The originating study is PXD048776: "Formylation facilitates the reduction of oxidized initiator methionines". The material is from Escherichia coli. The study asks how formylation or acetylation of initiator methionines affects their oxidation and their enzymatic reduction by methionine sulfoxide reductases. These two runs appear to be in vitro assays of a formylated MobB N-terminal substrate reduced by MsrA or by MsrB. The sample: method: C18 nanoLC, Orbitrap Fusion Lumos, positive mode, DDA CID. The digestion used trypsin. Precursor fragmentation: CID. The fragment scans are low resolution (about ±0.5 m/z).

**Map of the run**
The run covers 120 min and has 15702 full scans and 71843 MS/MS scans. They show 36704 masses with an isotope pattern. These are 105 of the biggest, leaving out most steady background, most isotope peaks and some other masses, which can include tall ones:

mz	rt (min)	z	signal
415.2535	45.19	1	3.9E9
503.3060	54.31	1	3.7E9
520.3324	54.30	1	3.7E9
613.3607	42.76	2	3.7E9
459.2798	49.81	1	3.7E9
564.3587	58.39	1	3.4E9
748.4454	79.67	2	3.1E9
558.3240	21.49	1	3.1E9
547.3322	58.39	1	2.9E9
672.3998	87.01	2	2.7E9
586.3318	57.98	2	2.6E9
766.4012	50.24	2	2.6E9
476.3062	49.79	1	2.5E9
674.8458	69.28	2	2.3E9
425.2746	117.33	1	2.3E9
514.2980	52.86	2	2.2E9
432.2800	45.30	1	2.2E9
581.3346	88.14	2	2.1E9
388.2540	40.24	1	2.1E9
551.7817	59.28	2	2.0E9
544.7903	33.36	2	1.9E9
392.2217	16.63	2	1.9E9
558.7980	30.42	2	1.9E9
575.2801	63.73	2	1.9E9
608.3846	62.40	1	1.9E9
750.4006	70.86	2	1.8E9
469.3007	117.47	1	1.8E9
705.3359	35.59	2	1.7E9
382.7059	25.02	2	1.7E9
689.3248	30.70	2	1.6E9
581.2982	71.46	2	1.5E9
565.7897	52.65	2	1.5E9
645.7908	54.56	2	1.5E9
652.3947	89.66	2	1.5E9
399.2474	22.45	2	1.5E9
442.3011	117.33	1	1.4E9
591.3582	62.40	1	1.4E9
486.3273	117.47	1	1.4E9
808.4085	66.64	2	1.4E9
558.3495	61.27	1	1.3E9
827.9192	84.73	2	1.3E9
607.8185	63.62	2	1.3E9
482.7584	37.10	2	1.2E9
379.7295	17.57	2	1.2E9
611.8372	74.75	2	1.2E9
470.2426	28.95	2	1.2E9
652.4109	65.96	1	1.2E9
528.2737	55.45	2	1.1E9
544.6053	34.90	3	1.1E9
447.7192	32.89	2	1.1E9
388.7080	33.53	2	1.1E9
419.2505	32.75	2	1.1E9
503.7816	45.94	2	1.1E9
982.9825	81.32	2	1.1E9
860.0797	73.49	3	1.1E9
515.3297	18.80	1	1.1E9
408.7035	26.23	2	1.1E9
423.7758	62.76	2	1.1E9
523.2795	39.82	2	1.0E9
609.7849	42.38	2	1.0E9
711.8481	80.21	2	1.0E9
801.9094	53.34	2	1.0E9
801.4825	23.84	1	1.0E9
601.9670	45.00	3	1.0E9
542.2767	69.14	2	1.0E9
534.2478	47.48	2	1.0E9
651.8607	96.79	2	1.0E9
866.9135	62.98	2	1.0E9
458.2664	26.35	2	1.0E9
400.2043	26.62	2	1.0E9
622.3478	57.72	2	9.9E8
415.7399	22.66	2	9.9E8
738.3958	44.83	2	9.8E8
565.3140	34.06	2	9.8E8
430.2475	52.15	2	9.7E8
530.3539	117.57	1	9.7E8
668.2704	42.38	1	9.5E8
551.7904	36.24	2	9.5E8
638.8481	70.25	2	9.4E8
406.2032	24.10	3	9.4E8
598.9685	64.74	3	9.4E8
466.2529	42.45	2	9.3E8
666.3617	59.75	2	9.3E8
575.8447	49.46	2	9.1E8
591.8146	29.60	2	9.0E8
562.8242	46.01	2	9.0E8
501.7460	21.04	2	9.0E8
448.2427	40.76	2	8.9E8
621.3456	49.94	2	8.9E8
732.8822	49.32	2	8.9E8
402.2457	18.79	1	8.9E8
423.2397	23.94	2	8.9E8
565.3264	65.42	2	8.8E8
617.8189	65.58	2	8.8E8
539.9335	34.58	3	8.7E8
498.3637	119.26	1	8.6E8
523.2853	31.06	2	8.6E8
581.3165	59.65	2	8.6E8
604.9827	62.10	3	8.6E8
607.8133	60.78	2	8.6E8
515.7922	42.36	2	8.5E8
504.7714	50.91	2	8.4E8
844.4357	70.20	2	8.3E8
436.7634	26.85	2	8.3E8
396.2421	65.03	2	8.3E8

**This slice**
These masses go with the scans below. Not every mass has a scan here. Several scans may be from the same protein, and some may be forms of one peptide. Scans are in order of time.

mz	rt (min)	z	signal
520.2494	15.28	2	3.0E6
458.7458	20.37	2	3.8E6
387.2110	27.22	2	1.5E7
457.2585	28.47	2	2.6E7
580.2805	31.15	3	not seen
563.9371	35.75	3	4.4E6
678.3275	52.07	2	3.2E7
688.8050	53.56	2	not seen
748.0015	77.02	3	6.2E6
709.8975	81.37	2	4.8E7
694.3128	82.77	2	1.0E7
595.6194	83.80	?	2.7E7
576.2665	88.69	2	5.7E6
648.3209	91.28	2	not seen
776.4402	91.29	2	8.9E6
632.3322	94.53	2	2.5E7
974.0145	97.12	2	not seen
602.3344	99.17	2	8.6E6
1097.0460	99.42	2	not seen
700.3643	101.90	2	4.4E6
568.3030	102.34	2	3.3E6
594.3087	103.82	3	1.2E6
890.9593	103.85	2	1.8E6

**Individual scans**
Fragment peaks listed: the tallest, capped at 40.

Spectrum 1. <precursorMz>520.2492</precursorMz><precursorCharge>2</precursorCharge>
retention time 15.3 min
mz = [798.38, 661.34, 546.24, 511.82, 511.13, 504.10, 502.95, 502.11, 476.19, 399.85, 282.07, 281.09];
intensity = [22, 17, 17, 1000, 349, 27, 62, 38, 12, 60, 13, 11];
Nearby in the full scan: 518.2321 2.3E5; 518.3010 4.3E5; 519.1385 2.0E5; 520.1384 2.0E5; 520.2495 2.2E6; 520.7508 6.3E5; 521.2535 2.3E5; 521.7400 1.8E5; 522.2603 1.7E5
Peak annotations:
ion	m/z
y6	798.38
y6²⁺	399.85
b4-H2O	476.19
p-H2O²⁺	511.13
Top hit: QLHDQNER
Assignment confidence: 0.85
Competing matches: something else (confidence 0.15)

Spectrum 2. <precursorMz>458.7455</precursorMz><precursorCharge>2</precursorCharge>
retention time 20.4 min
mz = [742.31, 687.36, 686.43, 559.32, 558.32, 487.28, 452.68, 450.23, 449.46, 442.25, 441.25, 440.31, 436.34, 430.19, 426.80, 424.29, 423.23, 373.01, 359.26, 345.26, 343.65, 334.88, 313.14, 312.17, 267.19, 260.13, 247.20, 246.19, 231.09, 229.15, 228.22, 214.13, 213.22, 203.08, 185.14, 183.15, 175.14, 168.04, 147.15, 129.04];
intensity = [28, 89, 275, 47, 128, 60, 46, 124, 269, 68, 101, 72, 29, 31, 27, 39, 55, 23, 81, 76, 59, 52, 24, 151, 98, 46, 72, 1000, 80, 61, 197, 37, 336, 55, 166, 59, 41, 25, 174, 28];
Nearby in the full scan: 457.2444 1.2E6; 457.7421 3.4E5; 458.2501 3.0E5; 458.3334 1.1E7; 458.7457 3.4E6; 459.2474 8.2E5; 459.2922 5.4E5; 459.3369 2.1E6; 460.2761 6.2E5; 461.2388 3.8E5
Peak annotations:
ion	m/z
y1	175.14
y2	246.19
y4	487.28
y6	686.43
b2	231.09
b4	430.19
b7	742.31
y2-H2O	228.22
b2-H2O	213.22
a2	203.08
y3 or b3	359.26
y5 or b5	558.32
y6 iso1	687.36
Top hit: TEQAQLAR
Assignment confidence: 0.99

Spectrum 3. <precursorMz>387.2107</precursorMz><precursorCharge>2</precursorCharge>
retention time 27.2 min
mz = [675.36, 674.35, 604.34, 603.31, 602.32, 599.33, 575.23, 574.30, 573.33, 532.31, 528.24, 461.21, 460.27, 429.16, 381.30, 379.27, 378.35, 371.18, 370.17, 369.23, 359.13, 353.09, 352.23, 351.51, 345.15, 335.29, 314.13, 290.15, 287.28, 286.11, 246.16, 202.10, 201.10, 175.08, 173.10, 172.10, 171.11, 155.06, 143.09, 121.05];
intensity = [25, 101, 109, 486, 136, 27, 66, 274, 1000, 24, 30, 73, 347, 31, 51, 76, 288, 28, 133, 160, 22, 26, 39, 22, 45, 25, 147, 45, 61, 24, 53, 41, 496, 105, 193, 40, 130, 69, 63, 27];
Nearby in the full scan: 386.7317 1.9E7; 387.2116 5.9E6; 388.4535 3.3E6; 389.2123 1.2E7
Peak annotations:
ion	m/z
y1	175.08
y2	246.16
y3	345.15
y4	460.27
y5	573.33
y5²⁺	287.28
b2	201.10
b3	314.13
b4	429.16
b5	528.24
b6	599.33
a2	173.10
a3	286.11
p-H2O²⁺	378.35
y4 iso1	461.21
y5 iso1	574.30
Top hit: AEIDVAR
Assignment confidence: 0.99

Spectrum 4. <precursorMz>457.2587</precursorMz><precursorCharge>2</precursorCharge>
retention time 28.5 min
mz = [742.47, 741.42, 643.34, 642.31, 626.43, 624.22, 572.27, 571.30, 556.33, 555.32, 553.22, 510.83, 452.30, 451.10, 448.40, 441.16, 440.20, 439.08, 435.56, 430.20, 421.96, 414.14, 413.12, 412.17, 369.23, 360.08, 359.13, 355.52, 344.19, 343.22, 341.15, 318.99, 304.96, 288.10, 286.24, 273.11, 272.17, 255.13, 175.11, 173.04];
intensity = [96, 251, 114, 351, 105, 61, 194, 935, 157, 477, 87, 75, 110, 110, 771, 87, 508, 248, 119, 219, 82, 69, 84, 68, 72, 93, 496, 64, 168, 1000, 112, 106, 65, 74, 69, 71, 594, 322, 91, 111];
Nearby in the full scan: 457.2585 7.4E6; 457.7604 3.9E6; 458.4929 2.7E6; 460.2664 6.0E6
Peak annotations:
ion	m/z
y1	175.11
y2	272.17
y3	343.22
y5	555.32
y6	626.43
y7	741.42
y8²⁺	421.96
b2	173.04
b3	288.10
b4	359.13
b6	571.30
b7	642.31
y2-NH3	255.13
b4-H2O	341.15
b5-H2O	440.20
b6-H2O	553.22
b7-H2O	624.22
a5	430.20
p-H2O²⁺	448.40
b4 iso1	360.08
b5-H2O iso1	441.16
y5 iso1	556.33
b6 iso1	572.27
b7 iso1	643.34
y7 iso1	742.47
Top hit: ATDAVIAPR
Assignment confidence: 0.99

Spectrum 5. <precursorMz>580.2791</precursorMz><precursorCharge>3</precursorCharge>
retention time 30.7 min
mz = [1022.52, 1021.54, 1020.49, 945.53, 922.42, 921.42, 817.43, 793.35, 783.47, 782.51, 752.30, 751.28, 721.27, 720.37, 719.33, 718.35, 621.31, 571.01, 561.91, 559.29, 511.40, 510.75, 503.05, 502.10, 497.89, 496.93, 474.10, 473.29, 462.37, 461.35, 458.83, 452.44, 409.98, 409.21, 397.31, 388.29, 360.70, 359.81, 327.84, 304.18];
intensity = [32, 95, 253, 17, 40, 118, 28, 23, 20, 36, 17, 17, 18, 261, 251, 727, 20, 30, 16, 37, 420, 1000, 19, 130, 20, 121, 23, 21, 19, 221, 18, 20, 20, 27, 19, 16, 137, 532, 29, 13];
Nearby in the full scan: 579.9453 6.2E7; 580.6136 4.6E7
Peak annotations: -
Top hit: none found

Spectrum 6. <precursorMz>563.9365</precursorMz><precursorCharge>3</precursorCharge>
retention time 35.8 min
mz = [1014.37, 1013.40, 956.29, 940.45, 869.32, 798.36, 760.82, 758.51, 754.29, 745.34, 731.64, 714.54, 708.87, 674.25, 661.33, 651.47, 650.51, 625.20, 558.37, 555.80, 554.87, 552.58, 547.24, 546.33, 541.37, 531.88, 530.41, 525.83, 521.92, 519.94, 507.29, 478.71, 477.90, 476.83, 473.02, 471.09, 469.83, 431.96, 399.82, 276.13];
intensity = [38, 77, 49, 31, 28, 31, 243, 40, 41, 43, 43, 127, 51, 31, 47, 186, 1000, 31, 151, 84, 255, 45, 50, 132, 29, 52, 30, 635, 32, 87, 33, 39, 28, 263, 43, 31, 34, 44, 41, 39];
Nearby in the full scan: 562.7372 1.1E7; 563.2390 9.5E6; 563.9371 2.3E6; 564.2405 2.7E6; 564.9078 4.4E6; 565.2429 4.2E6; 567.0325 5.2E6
Peak annotations:
ion	m/z
y4	546.33
y5	661.33
y6	798.36
y6²⁺	399.82
y10²⁺	650.51
y11²⁺	714.54
y11³⁺	476.83
y12³⁺	525.83
b12²⁺	758.51
p-H2O³⁺	558.37
y4 iso1	547.24
Top hit: DFKPYQLHDQNER
Assignment confidence: 0.99

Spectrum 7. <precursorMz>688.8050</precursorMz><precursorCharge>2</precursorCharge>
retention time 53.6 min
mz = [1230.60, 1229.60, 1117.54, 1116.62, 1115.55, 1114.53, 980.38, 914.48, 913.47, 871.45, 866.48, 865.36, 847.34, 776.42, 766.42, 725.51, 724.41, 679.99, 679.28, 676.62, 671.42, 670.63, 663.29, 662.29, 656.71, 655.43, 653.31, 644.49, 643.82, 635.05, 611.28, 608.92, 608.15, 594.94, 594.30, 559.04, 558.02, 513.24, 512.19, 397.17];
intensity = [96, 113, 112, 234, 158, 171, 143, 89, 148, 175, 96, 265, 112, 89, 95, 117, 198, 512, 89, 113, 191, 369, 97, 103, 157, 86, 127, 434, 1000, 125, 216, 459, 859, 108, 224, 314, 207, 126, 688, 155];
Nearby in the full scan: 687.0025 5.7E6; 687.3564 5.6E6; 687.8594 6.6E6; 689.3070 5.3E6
Peak annotations:
ion	m/z
y3	397.17
y4	512.19
y5	611.28
y6	724.41
y7	871.45
y9	1114.53
y9²⁺	558.02
y10	1229.60
b5	653.31
b6	766.42
b7	865.36
b8	980.38
y5-NH3	594.30
b7-H2O	847.34
p-H2O²⁺	679.99
y4 iso1	513.24
y6 iso1	725.51
b7 iso1	866.48
y10 iso1	1230.60
Top hit: FDDQM[Oxidation]LVDYSK
Assignment confidence: 0.99

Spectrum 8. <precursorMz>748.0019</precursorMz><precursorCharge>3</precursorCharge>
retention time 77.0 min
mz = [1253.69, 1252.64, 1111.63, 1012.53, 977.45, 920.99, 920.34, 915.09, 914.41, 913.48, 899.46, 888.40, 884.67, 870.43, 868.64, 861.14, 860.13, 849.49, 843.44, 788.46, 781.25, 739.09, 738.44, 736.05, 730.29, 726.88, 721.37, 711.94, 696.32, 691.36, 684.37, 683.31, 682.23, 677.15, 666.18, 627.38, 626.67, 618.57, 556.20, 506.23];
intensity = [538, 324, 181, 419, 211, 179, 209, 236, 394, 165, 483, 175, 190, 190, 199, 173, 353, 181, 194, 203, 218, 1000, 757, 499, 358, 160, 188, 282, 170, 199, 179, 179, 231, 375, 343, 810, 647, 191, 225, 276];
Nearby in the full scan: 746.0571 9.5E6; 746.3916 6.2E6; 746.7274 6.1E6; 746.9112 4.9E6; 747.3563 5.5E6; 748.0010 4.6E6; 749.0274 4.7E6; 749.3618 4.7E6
Peak annotations:
ion	m/z
y4	506.23
y5	666.18
y7	870.43
y12²⁺	691.36
y15²⁺	843.44
b5	556.20
b8	860.13
b15²⁺	788.46
b16²⁺	868.64
b13-H2O²⁺	677.15
b7-H2O or y12-H2O²⁺	682.23
b8 iso1	861.14
Top hit: VTLELSGC[Carbamidomethyl]PIDADGFC[Carbamidomethyl]PM[Oxidation]DK with an M+1 precursor
Assignment confidence: 0.90

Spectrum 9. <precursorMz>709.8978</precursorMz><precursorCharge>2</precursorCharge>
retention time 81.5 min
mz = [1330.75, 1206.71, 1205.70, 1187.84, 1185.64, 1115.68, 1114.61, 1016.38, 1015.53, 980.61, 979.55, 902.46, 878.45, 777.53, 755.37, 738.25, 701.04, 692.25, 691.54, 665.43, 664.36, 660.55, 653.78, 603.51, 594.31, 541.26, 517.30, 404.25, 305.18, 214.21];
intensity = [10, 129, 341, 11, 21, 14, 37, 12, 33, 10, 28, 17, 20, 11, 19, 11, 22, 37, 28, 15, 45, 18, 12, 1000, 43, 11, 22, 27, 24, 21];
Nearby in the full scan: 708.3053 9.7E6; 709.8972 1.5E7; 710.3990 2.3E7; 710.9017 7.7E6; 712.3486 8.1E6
Peak annotations:
ion	m/z
y3	305.18
y4	404.25
y5	517.30
y6	664.36
y8	878.45
y9	979.55
y11	1205.70
y11²⁺	603.51
b2	214.21
b5	541.26
b7	755.37
b8	902.46
b9	1015.53
b10	1114.61
b11	1185.64
y11-H2O²⁺	594.31
p-H2O²⁺	701.04
y6 iso1	665.43
y9 iso1	980.61
b9 iso1	1016.38
b10 iso1	1115.68
y11 iso1	1206.71
Top hit: VNPETTLFLVASK
Assignment confidence: 0.99

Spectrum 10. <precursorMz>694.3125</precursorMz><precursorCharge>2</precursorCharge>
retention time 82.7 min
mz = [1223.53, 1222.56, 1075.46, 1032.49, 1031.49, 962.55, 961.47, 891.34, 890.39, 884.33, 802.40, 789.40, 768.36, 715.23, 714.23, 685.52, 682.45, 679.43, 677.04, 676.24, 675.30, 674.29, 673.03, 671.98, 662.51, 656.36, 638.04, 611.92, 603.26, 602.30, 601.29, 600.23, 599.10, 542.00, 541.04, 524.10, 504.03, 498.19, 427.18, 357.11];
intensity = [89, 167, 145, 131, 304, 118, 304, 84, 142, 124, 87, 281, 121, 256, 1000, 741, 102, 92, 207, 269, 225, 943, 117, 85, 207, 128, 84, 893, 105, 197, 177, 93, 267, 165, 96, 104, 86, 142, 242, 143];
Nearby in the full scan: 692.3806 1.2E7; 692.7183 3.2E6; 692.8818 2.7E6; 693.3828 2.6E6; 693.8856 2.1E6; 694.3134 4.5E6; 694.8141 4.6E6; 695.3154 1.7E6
Peak annotations:
ion	m/z
y3	427.18
y4	498.19
y5	599.10
y6	714.23
y8	884.33
y9	1031.49
b4	357.11
b7	674.29
b8	789.40
b9	890.39
b10	961.47
b11	1075.46
b12	1222.56
b7-H2O	656.36
p-H2O²⁺	685.52
y5 iso1	600.23
b7 iso1	675.30
y6 iso1	715.23
b9 iso1	891.34
b10 iso1	962.55
y9 iso1	1032.49
b12 iso1	1223.53
Top hit: AVGEFGIDTANM[Oxidation]F
Assignment confidence: 0.99

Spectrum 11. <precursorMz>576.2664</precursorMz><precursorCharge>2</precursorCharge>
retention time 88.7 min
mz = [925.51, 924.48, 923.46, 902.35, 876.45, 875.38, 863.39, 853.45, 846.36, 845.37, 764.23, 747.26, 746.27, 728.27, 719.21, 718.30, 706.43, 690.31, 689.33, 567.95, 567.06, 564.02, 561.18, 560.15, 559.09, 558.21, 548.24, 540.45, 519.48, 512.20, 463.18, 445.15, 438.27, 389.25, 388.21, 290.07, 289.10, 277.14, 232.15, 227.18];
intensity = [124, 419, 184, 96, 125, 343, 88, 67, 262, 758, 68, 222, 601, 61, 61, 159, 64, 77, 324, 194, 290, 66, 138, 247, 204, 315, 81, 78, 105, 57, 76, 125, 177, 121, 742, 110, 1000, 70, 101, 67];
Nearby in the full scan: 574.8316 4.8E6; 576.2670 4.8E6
Peak annotations:
ion	m/z
y2	232.15
y3	289.10
y4	388.21
y6	689.33
y7	875.38
y7²⁺	438.27
y8²⁺	512.20
b2	277.14
b3	463.18
b5	764.23
b6	863.39
b3-H2O	445.15
b4-H2O	560.15
b5-H2O	746.27
b6-H2O	845.37
b7-H2O	902.35
p-H2O²⁺	567.06
y4 iso1	389.25
y6 iso1	690.31
b5-H2O iso1	747.26
b6-H2O iso1	846.36
y7 iso1	876.45
Top hit: EFWDWVGGR
Assignment confidence: 0.99

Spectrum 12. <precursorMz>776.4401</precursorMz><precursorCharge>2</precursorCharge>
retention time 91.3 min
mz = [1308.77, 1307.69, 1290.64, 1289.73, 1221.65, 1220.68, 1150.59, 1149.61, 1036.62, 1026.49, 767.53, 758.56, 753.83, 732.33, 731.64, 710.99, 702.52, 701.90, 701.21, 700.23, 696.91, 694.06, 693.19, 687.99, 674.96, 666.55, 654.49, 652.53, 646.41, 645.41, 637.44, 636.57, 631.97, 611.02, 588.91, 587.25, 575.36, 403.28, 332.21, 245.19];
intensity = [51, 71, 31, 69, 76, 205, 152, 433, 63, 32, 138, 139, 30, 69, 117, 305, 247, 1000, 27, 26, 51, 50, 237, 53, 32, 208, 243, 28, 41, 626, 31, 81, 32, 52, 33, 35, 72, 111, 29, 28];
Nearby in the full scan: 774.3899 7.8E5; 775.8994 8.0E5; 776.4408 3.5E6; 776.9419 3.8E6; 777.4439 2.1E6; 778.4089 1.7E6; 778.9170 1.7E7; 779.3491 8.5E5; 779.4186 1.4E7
Peak annotations:
ion	m/z
y2	245.19
y3	332.21
y4	403.28
y10	1026.49
b10	1036.62
b11	1149.61
b11²⁺	575.36
b12	1220.68
b13	1307.69
b13²⁺	654.49
b7-H2O	702.52
b13-H2O	1289.73
b13-H2O²⁺	645.41
b14-H2O²⁺	701.90
b14²⁺ or y14-H2O²⁺	710.99
p-H2O²⁺	767.53
b11 iso1	1150.59
b13 iso1	1308.77
Top hit: ITVLVGHDSNIASLL
Assignment confidence: 0.90

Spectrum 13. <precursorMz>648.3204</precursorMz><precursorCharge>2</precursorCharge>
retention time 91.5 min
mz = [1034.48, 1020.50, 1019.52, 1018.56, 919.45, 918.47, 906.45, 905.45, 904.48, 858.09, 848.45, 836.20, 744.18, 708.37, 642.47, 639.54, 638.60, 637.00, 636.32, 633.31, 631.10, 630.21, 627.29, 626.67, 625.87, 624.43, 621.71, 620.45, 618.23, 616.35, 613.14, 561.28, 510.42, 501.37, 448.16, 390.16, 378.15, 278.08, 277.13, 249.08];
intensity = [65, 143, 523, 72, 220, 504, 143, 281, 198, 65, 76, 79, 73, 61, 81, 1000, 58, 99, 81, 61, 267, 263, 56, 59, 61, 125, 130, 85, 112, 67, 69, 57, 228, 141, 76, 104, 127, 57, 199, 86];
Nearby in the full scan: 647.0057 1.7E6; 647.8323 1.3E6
Peak annotations:
ion	m/z
y4	561.28
y5	708.37
y7	918.47
y8	1019.52
y8²⁺	510.42
b2	277.13
b3	378.15
b8	1034.48
y8-H2O²⁺	501.37
a2	249.08
p-H2O²⁺	639.54
y7 iso1	919.45
y8 iso1	1020.50
Top hit: FETPLM[Oxidation]WIDK
Assignment confidence: 0.98

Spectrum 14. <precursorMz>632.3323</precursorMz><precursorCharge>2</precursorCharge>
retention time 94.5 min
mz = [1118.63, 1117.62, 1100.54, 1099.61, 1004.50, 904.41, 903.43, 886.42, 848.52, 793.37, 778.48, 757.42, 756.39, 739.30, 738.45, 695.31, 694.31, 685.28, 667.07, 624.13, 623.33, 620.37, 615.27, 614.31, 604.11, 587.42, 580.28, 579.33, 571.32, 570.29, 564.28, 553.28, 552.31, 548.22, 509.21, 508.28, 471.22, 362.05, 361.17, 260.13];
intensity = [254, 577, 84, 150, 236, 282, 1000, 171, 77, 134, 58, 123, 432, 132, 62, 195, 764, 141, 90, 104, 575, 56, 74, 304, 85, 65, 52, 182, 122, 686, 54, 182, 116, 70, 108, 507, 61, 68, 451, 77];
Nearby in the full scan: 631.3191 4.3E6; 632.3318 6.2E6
Peak annotations:
ion	m/z
y2	260.13
y3	361.17
y4	508.28
y5	579.33
y6	694.31
y7	793.37
b5	471.22
b6	570.29
b7	685.28
b8	756.39
b9	903.43
b10	1004.50
b11	1117.62
b6-H2O	552.31
b6-NH3	553.28
b8-H2O	738.45
b8-NH3	739.30
b9-NH3	886.42
b11-H2O	1099.61
p-H2O²⁺	623.33
y3 iso1	362.05
y4 iso1	509.21
b6 iso1	571.32
y5 iso1	580.28
y6 iso1	695.31
b8 iso1	757.42
b9 iso1	904.41
b11 iso1	1118.63
Top hit: VGNSLVDAFTLQ
Assignment confidence: 0.99

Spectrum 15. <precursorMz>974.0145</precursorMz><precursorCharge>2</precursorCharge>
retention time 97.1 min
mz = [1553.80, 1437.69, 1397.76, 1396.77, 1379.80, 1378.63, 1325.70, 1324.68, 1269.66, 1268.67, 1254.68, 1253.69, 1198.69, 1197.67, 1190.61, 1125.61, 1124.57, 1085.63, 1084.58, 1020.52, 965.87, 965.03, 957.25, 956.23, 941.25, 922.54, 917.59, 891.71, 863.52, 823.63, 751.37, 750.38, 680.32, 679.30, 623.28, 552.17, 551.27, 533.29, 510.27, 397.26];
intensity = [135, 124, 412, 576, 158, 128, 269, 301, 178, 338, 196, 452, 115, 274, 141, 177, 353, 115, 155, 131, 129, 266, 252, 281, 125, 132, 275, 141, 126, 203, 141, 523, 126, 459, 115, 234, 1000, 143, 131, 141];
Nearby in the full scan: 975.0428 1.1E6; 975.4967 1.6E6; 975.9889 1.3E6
Peak annotations:
ion	m/z
y3	397.26
y5	551.27
y7	679.30
y8	750.38
y9	863.52
y11	1124.57
y12	1253.69
y13	1324.68
y14	1437.69
y18²⁺	917.59
b5	510.27
b6	623.28
b8	823.63
b10	1084.58
b11	1197.67
b12	1268.67
b14	1396.77
y5-H2O	533.29
b14-NH3	1379.80
p-H2O²⁺	965.03
y5 iso1	552.17
y7 iso1	680.32
y8 iso1	751.37
b10 iso1	1085.63
y11 iso1	1125.61
b11 iso1	1198.69
y12 iso1	1254.68
b12 iso1	1269.66
b14 iso1	1397.76
Top hit: LPALDLAEFNIAGAPGYSK
Assignment confidence: 0.99

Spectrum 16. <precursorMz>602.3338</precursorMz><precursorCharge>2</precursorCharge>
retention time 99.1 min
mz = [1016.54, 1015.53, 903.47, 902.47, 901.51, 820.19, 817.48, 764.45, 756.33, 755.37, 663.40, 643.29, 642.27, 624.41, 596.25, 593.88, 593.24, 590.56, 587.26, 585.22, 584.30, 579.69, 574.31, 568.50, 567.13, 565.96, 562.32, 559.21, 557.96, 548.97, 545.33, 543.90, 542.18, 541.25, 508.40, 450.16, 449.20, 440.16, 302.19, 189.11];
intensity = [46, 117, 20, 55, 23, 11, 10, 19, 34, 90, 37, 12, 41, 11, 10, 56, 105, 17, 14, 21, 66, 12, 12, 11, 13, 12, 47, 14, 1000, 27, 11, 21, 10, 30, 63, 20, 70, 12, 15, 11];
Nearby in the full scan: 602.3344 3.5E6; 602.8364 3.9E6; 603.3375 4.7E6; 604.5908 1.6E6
Against scan 9, this peptide measures about 215.13 Da lighter. Shared peaks include that scan's b5, b7, b8 and b9. Moved by the same mass: scan 9's y4 to 189.11 (y2 here), y5 to 302.19 (y3 here), y6 to 449.20 (y4 here), y8 to 663.40 (y6 here).
Peak annotations:
ion	m/z
y2	189.11
y3	302.19
y4	449.20
y5	562.32
y6	663.40
b5	541.25
b6	642.27
b7	755.37
b8	902.47
b9	1015.53
p-H2O²⁺	593.24
y4 iso1	450.16
b5 iso1	542.18
b6 iso1	643.29
b7 iso1	756.33
b8 iso1	903.47
b9 iso1	1016.54
Top hit: VNPETTLFLVA
Assignment confidence: 0.99

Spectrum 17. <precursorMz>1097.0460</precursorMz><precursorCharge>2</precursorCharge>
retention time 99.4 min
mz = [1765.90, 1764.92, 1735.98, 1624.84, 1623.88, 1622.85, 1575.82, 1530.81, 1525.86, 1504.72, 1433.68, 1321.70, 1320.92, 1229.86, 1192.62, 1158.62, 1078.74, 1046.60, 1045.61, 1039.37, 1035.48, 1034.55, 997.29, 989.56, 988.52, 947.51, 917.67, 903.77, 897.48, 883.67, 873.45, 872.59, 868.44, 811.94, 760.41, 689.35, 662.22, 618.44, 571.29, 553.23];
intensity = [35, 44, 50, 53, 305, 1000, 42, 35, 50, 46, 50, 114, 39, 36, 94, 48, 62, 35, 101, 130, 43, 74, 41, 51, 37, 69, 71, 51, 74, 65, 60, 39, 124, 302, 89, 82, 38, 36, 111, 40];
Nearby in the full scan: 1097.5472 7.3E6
Peak annotations:
ion	m/z
y5	618.44
y6	689.35
y7	760.41
y8	873.45
y9	988.52
y10	1045.61
y11	1192.62
y12	1321.70
y14	1525.86
y15	1622.85
y15²⁺	811.94
y16	1735.98
y16²⁺	868.44
y18²⁺	947.51
b6	571.29
b9	872.59
b14	1433.68
b15	1504.72
b16	1575.82
b6-H2O	553.23
y10 iso1	1046.60
y15 iso1	1623.88
Top hit: EAVSALPGFEFGDIAAENLSR
Assignment confidence: 0.99

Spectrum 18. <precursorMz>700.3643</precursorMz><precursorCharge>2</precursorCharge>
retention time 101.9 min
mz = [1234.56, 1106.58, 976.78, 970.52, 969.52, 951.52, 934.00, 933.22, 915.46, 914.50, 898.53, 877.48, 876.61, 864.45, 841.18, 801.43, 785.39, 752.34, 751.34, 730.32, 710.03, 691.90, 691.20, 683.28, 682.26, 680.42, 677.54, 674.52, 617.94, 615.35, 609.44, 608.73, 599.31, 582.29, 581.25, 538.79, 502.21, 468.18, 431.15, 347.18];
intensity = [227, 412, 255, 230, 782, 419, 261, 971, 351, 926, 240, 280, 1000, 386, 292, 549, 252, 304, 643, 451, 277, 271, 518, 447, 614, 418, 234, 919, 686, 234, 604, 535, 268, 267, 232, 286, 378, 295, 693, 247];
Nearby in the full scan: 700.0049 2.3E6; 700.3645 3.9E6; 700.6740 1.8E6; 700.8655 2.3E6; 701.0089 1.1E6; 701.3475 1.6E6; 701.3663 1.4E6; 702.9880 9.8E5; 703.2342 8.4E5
Peak annotations:
ion	m/z
y3	431.15
y4	502.21
y5	615.35
y6	730.32
y7	801.43
y8	914.50
b6	599.31
b8	785.39
b9	898.53
b10	969.52
b11	1106.58
b12	1234.56
b12²⁺	617.94
b5-H2O	468.18
b6-H2O	581.25
b10-H2O	951.52
p-H2O²⁺	691.20
y8 iso1	915.46
b10 iso1	970.52
Top hit: AEATILADIAHQF
Assignment confidence: 0.99

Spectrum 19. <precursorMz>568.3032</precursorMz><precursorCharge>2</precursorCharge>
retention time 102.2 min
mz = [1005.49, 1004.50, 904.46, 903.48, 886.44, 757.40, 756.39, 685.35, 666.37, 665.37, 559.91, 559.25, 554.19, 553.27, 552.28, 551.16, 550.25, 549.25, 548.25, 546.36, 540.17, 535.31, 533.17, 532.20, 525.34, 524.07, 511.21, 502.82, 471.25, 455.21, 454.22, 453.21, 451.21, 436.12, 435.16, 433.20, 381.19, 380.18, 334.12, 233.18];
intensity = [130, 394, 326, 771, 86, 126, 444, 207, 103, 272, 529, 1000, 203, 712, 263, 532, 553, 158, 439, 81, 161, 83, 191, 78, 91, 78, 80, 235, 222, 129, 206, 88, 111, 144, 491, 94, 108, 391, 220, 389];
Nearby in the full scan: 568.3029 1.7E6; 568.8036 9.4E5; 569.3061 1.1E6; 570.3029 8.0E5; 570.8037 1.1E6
Compared with scan 14, the neutral mass is about 128.06 Da lighter. Recurring here: scan 14's b5, b7, b8, b9 and b10. Moved by the same mass: that scan's y3 to 233.18 (y2 here), y4 to 380.18 (y3 here), y5 to 451.21 (y4 here), y7 to 665.37 (y6 here).
Peak annotations:
ion	m/z
y2	233.18
y3	380.18
y4	451.21
y6	665.37
b5	471.25
b7	685.35
b8	756.39
b9	903.48
b10	1004.50
y4-H2O	433.20
b5-H2O	453.21
b5-NH3	454.22
b6-NH3	553.27
b9-NH3	886.44
p-H2O²⁺	559.25
y3 iso1	381.19
b6-NH3 iso1	554.19
y6 iso1	666.37
b8 iso1	757.40
b9 iso1	904.46
b10 iso1	1005.49
Top hit: VGNSLVDAFTL
Assignment confidence: 0.99

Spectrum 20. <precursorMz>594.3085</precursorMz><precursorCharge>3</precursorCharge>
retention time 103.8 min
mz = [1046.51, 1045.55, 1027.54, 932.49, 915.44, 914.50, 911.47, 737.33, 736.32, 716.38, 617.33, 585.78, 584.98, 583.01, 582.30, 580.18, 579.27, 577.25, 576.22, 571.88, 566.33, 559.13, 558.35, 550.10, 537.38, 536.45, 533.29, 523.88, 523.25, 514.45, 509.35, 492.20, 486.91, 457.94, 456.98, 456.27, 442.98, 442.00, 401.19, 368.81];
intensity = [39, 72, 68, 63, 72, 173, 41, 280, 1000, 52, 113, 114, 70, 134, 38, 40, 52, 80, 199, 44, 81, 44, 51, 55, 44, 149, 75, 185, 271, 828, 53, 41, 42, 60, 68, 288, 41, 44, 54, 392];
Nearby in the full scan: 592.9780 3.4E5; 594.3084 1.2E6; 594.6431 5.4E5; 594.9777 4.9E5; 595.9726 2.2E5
Peak annotations:
ion	m/z
y4	492.20
y6	736.32
y6²⁺	368.81
y9²⁺	533.29
y10²⁺	583.01
b6	617.33
b7	716.38
b9	932.49
b10	1045.55
b10²⁺	523.25
b11²⁺	571.88
b9-H2O	914.50
b10-H2O	1027.54
b10-H2O²⁺	514.45
y6 iso1	737.33
b9-H2O iso1	915.44
b10 iso1	1046.51
Top hit: IDAVAFVESIPFSETR
Assignment confidence: 0.90

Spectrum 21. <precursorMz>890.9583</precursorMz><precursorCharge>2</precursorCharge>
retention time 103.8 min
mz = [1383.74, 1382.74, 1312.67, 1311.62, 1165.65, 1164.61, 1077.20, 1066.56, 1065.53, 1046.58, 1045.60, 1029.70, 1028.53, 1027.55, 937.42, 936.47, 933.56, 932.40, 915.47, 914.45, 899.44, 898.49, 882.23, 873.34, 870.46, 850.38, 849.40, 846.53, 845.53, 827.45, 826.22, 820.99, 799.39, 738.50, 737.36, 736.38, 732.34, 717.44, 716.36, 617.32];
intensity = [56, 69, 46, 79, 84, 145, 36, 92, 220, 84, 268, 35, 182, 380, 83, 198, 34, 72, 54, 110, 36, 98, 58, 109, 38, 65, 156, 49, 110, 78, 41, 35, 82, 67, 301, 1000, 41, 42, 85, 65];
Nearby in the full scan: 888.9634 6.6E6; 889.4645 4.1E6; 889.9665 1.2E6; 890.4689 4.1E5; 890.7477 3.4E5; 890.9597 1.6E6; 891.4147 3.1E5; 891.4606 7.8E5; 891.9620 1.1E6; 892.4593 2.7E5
Same neutral mass as scan 20, in a different charge state and at about the same time. Recurring here: scan 20's b6, b7, b9, b10 and y6.
Peak annotations:
ion	m/z
y6	736.38
y7	849.40
y8	936.47
y9	1065.53
y10	1164.61
y11	1311.62
y12	1382.74
b6	617.32
b7	716.36
b8	845.53
b9	932.40
b10	1045.60
b8-H2O	827.45
b9-H2O	914.45
b10-H2O	1027.55
b7 iso1	717.44
y6 iso1	737.36
b8 iso1	846.53
y7 iso1	850.38
b9 iso1	933.56
y8 iso1	937.42
b10-H2O iso1	1028.53
b10 iso1	1046.58
y9 iso1	1066.56
y10 iso1	1165.65
y11 iso1	1312.67
y12 iso1	1383.74
Top hit: IDAVAFVESIPFSETR
Assignment confidence: 0.90

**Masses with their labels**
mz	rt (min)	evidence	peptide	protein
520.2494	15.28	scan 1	QLHDQNER	agp
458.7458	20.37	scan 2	TEQAQLAR	slt
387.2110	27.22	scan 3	AEIDVAR	queC
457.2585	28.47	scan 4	ATDAVIAPR	sodC
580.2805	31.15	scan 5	unknown	-
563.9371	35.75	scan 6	DFKPYQLHDQNER	agp
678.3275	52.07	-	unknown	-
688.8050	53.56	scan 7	FDDQM[Oxidation]LVDYSK	pgi
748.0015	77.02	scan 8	VTLELSGC[Carbamidomethyl]PIDADGFC[Carbamidomethyl]PM[Oxidation]DK with an M+1 precursor	agp
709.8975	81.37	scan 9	VNPETTLFLVASK	pgi
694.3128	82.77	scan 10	AVGEFGIDTANM[Oxidation]F	pgi
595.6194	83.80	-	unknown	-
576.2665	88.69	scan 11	EFWDWVGGR	pgi
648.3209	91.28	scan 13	FETPLM[Oxidation]WIDK	queC
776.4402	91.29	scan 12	ITVLVGHDSNIASLL	agp
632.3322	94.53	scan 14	VGNSLVDAFTLQ	agp
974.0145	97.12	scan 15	LPALDLAEFNIAGAPGYSK	yfhM
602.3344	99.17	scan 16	VNPETTLFLVA	pgi
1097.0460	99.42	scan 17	EAVSALPGFEFGDIAAENLSR	yfhM
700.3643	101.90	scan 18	AEATILADIAHQF	ydcF
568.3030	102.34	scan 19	VGNSLVDAFTL	agp
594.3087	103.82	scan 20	IDAVAFVESIPFSETR	slt
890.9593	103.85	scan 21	IDAVAFVESIPFSETR	slt

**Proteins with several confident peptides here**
- Scans 1, 6, 8, 12, 14 and 19: 6 peptides of Glucose-1-phosphatase (agp, P19926). These scans cover residues 227-238, 305-319, 323-335 and 384-403 of its 413 residues.
- Scans 2, 20 and 21: 2 peptides of Soluble lytic murein transglycosylase (slt, P0AGC4). These scans cover residues 441-448 and 597-612 of its 645 residues.
- Scans 3 and 13: 2 peptides of 7-cyano-7-deazaguanine synthase (queC, Q8XE52). These scans cover residues 41-47 and 156-165 of its 231 residues.
- Scans 7, 9, 10, 11 and 16: 5 peptides of Glucose-6-phosphate isomerase (pgi, P0A6T2). These scans cover residues 45-55, 196-208 and 249-270 of its 549 residues.
- Scans 15 and 17: 2 peptides of Alpha-2-macroglobulin (yfhM, P76578). These scans cover residues 368-386 and 534-554 of its 1653 residues.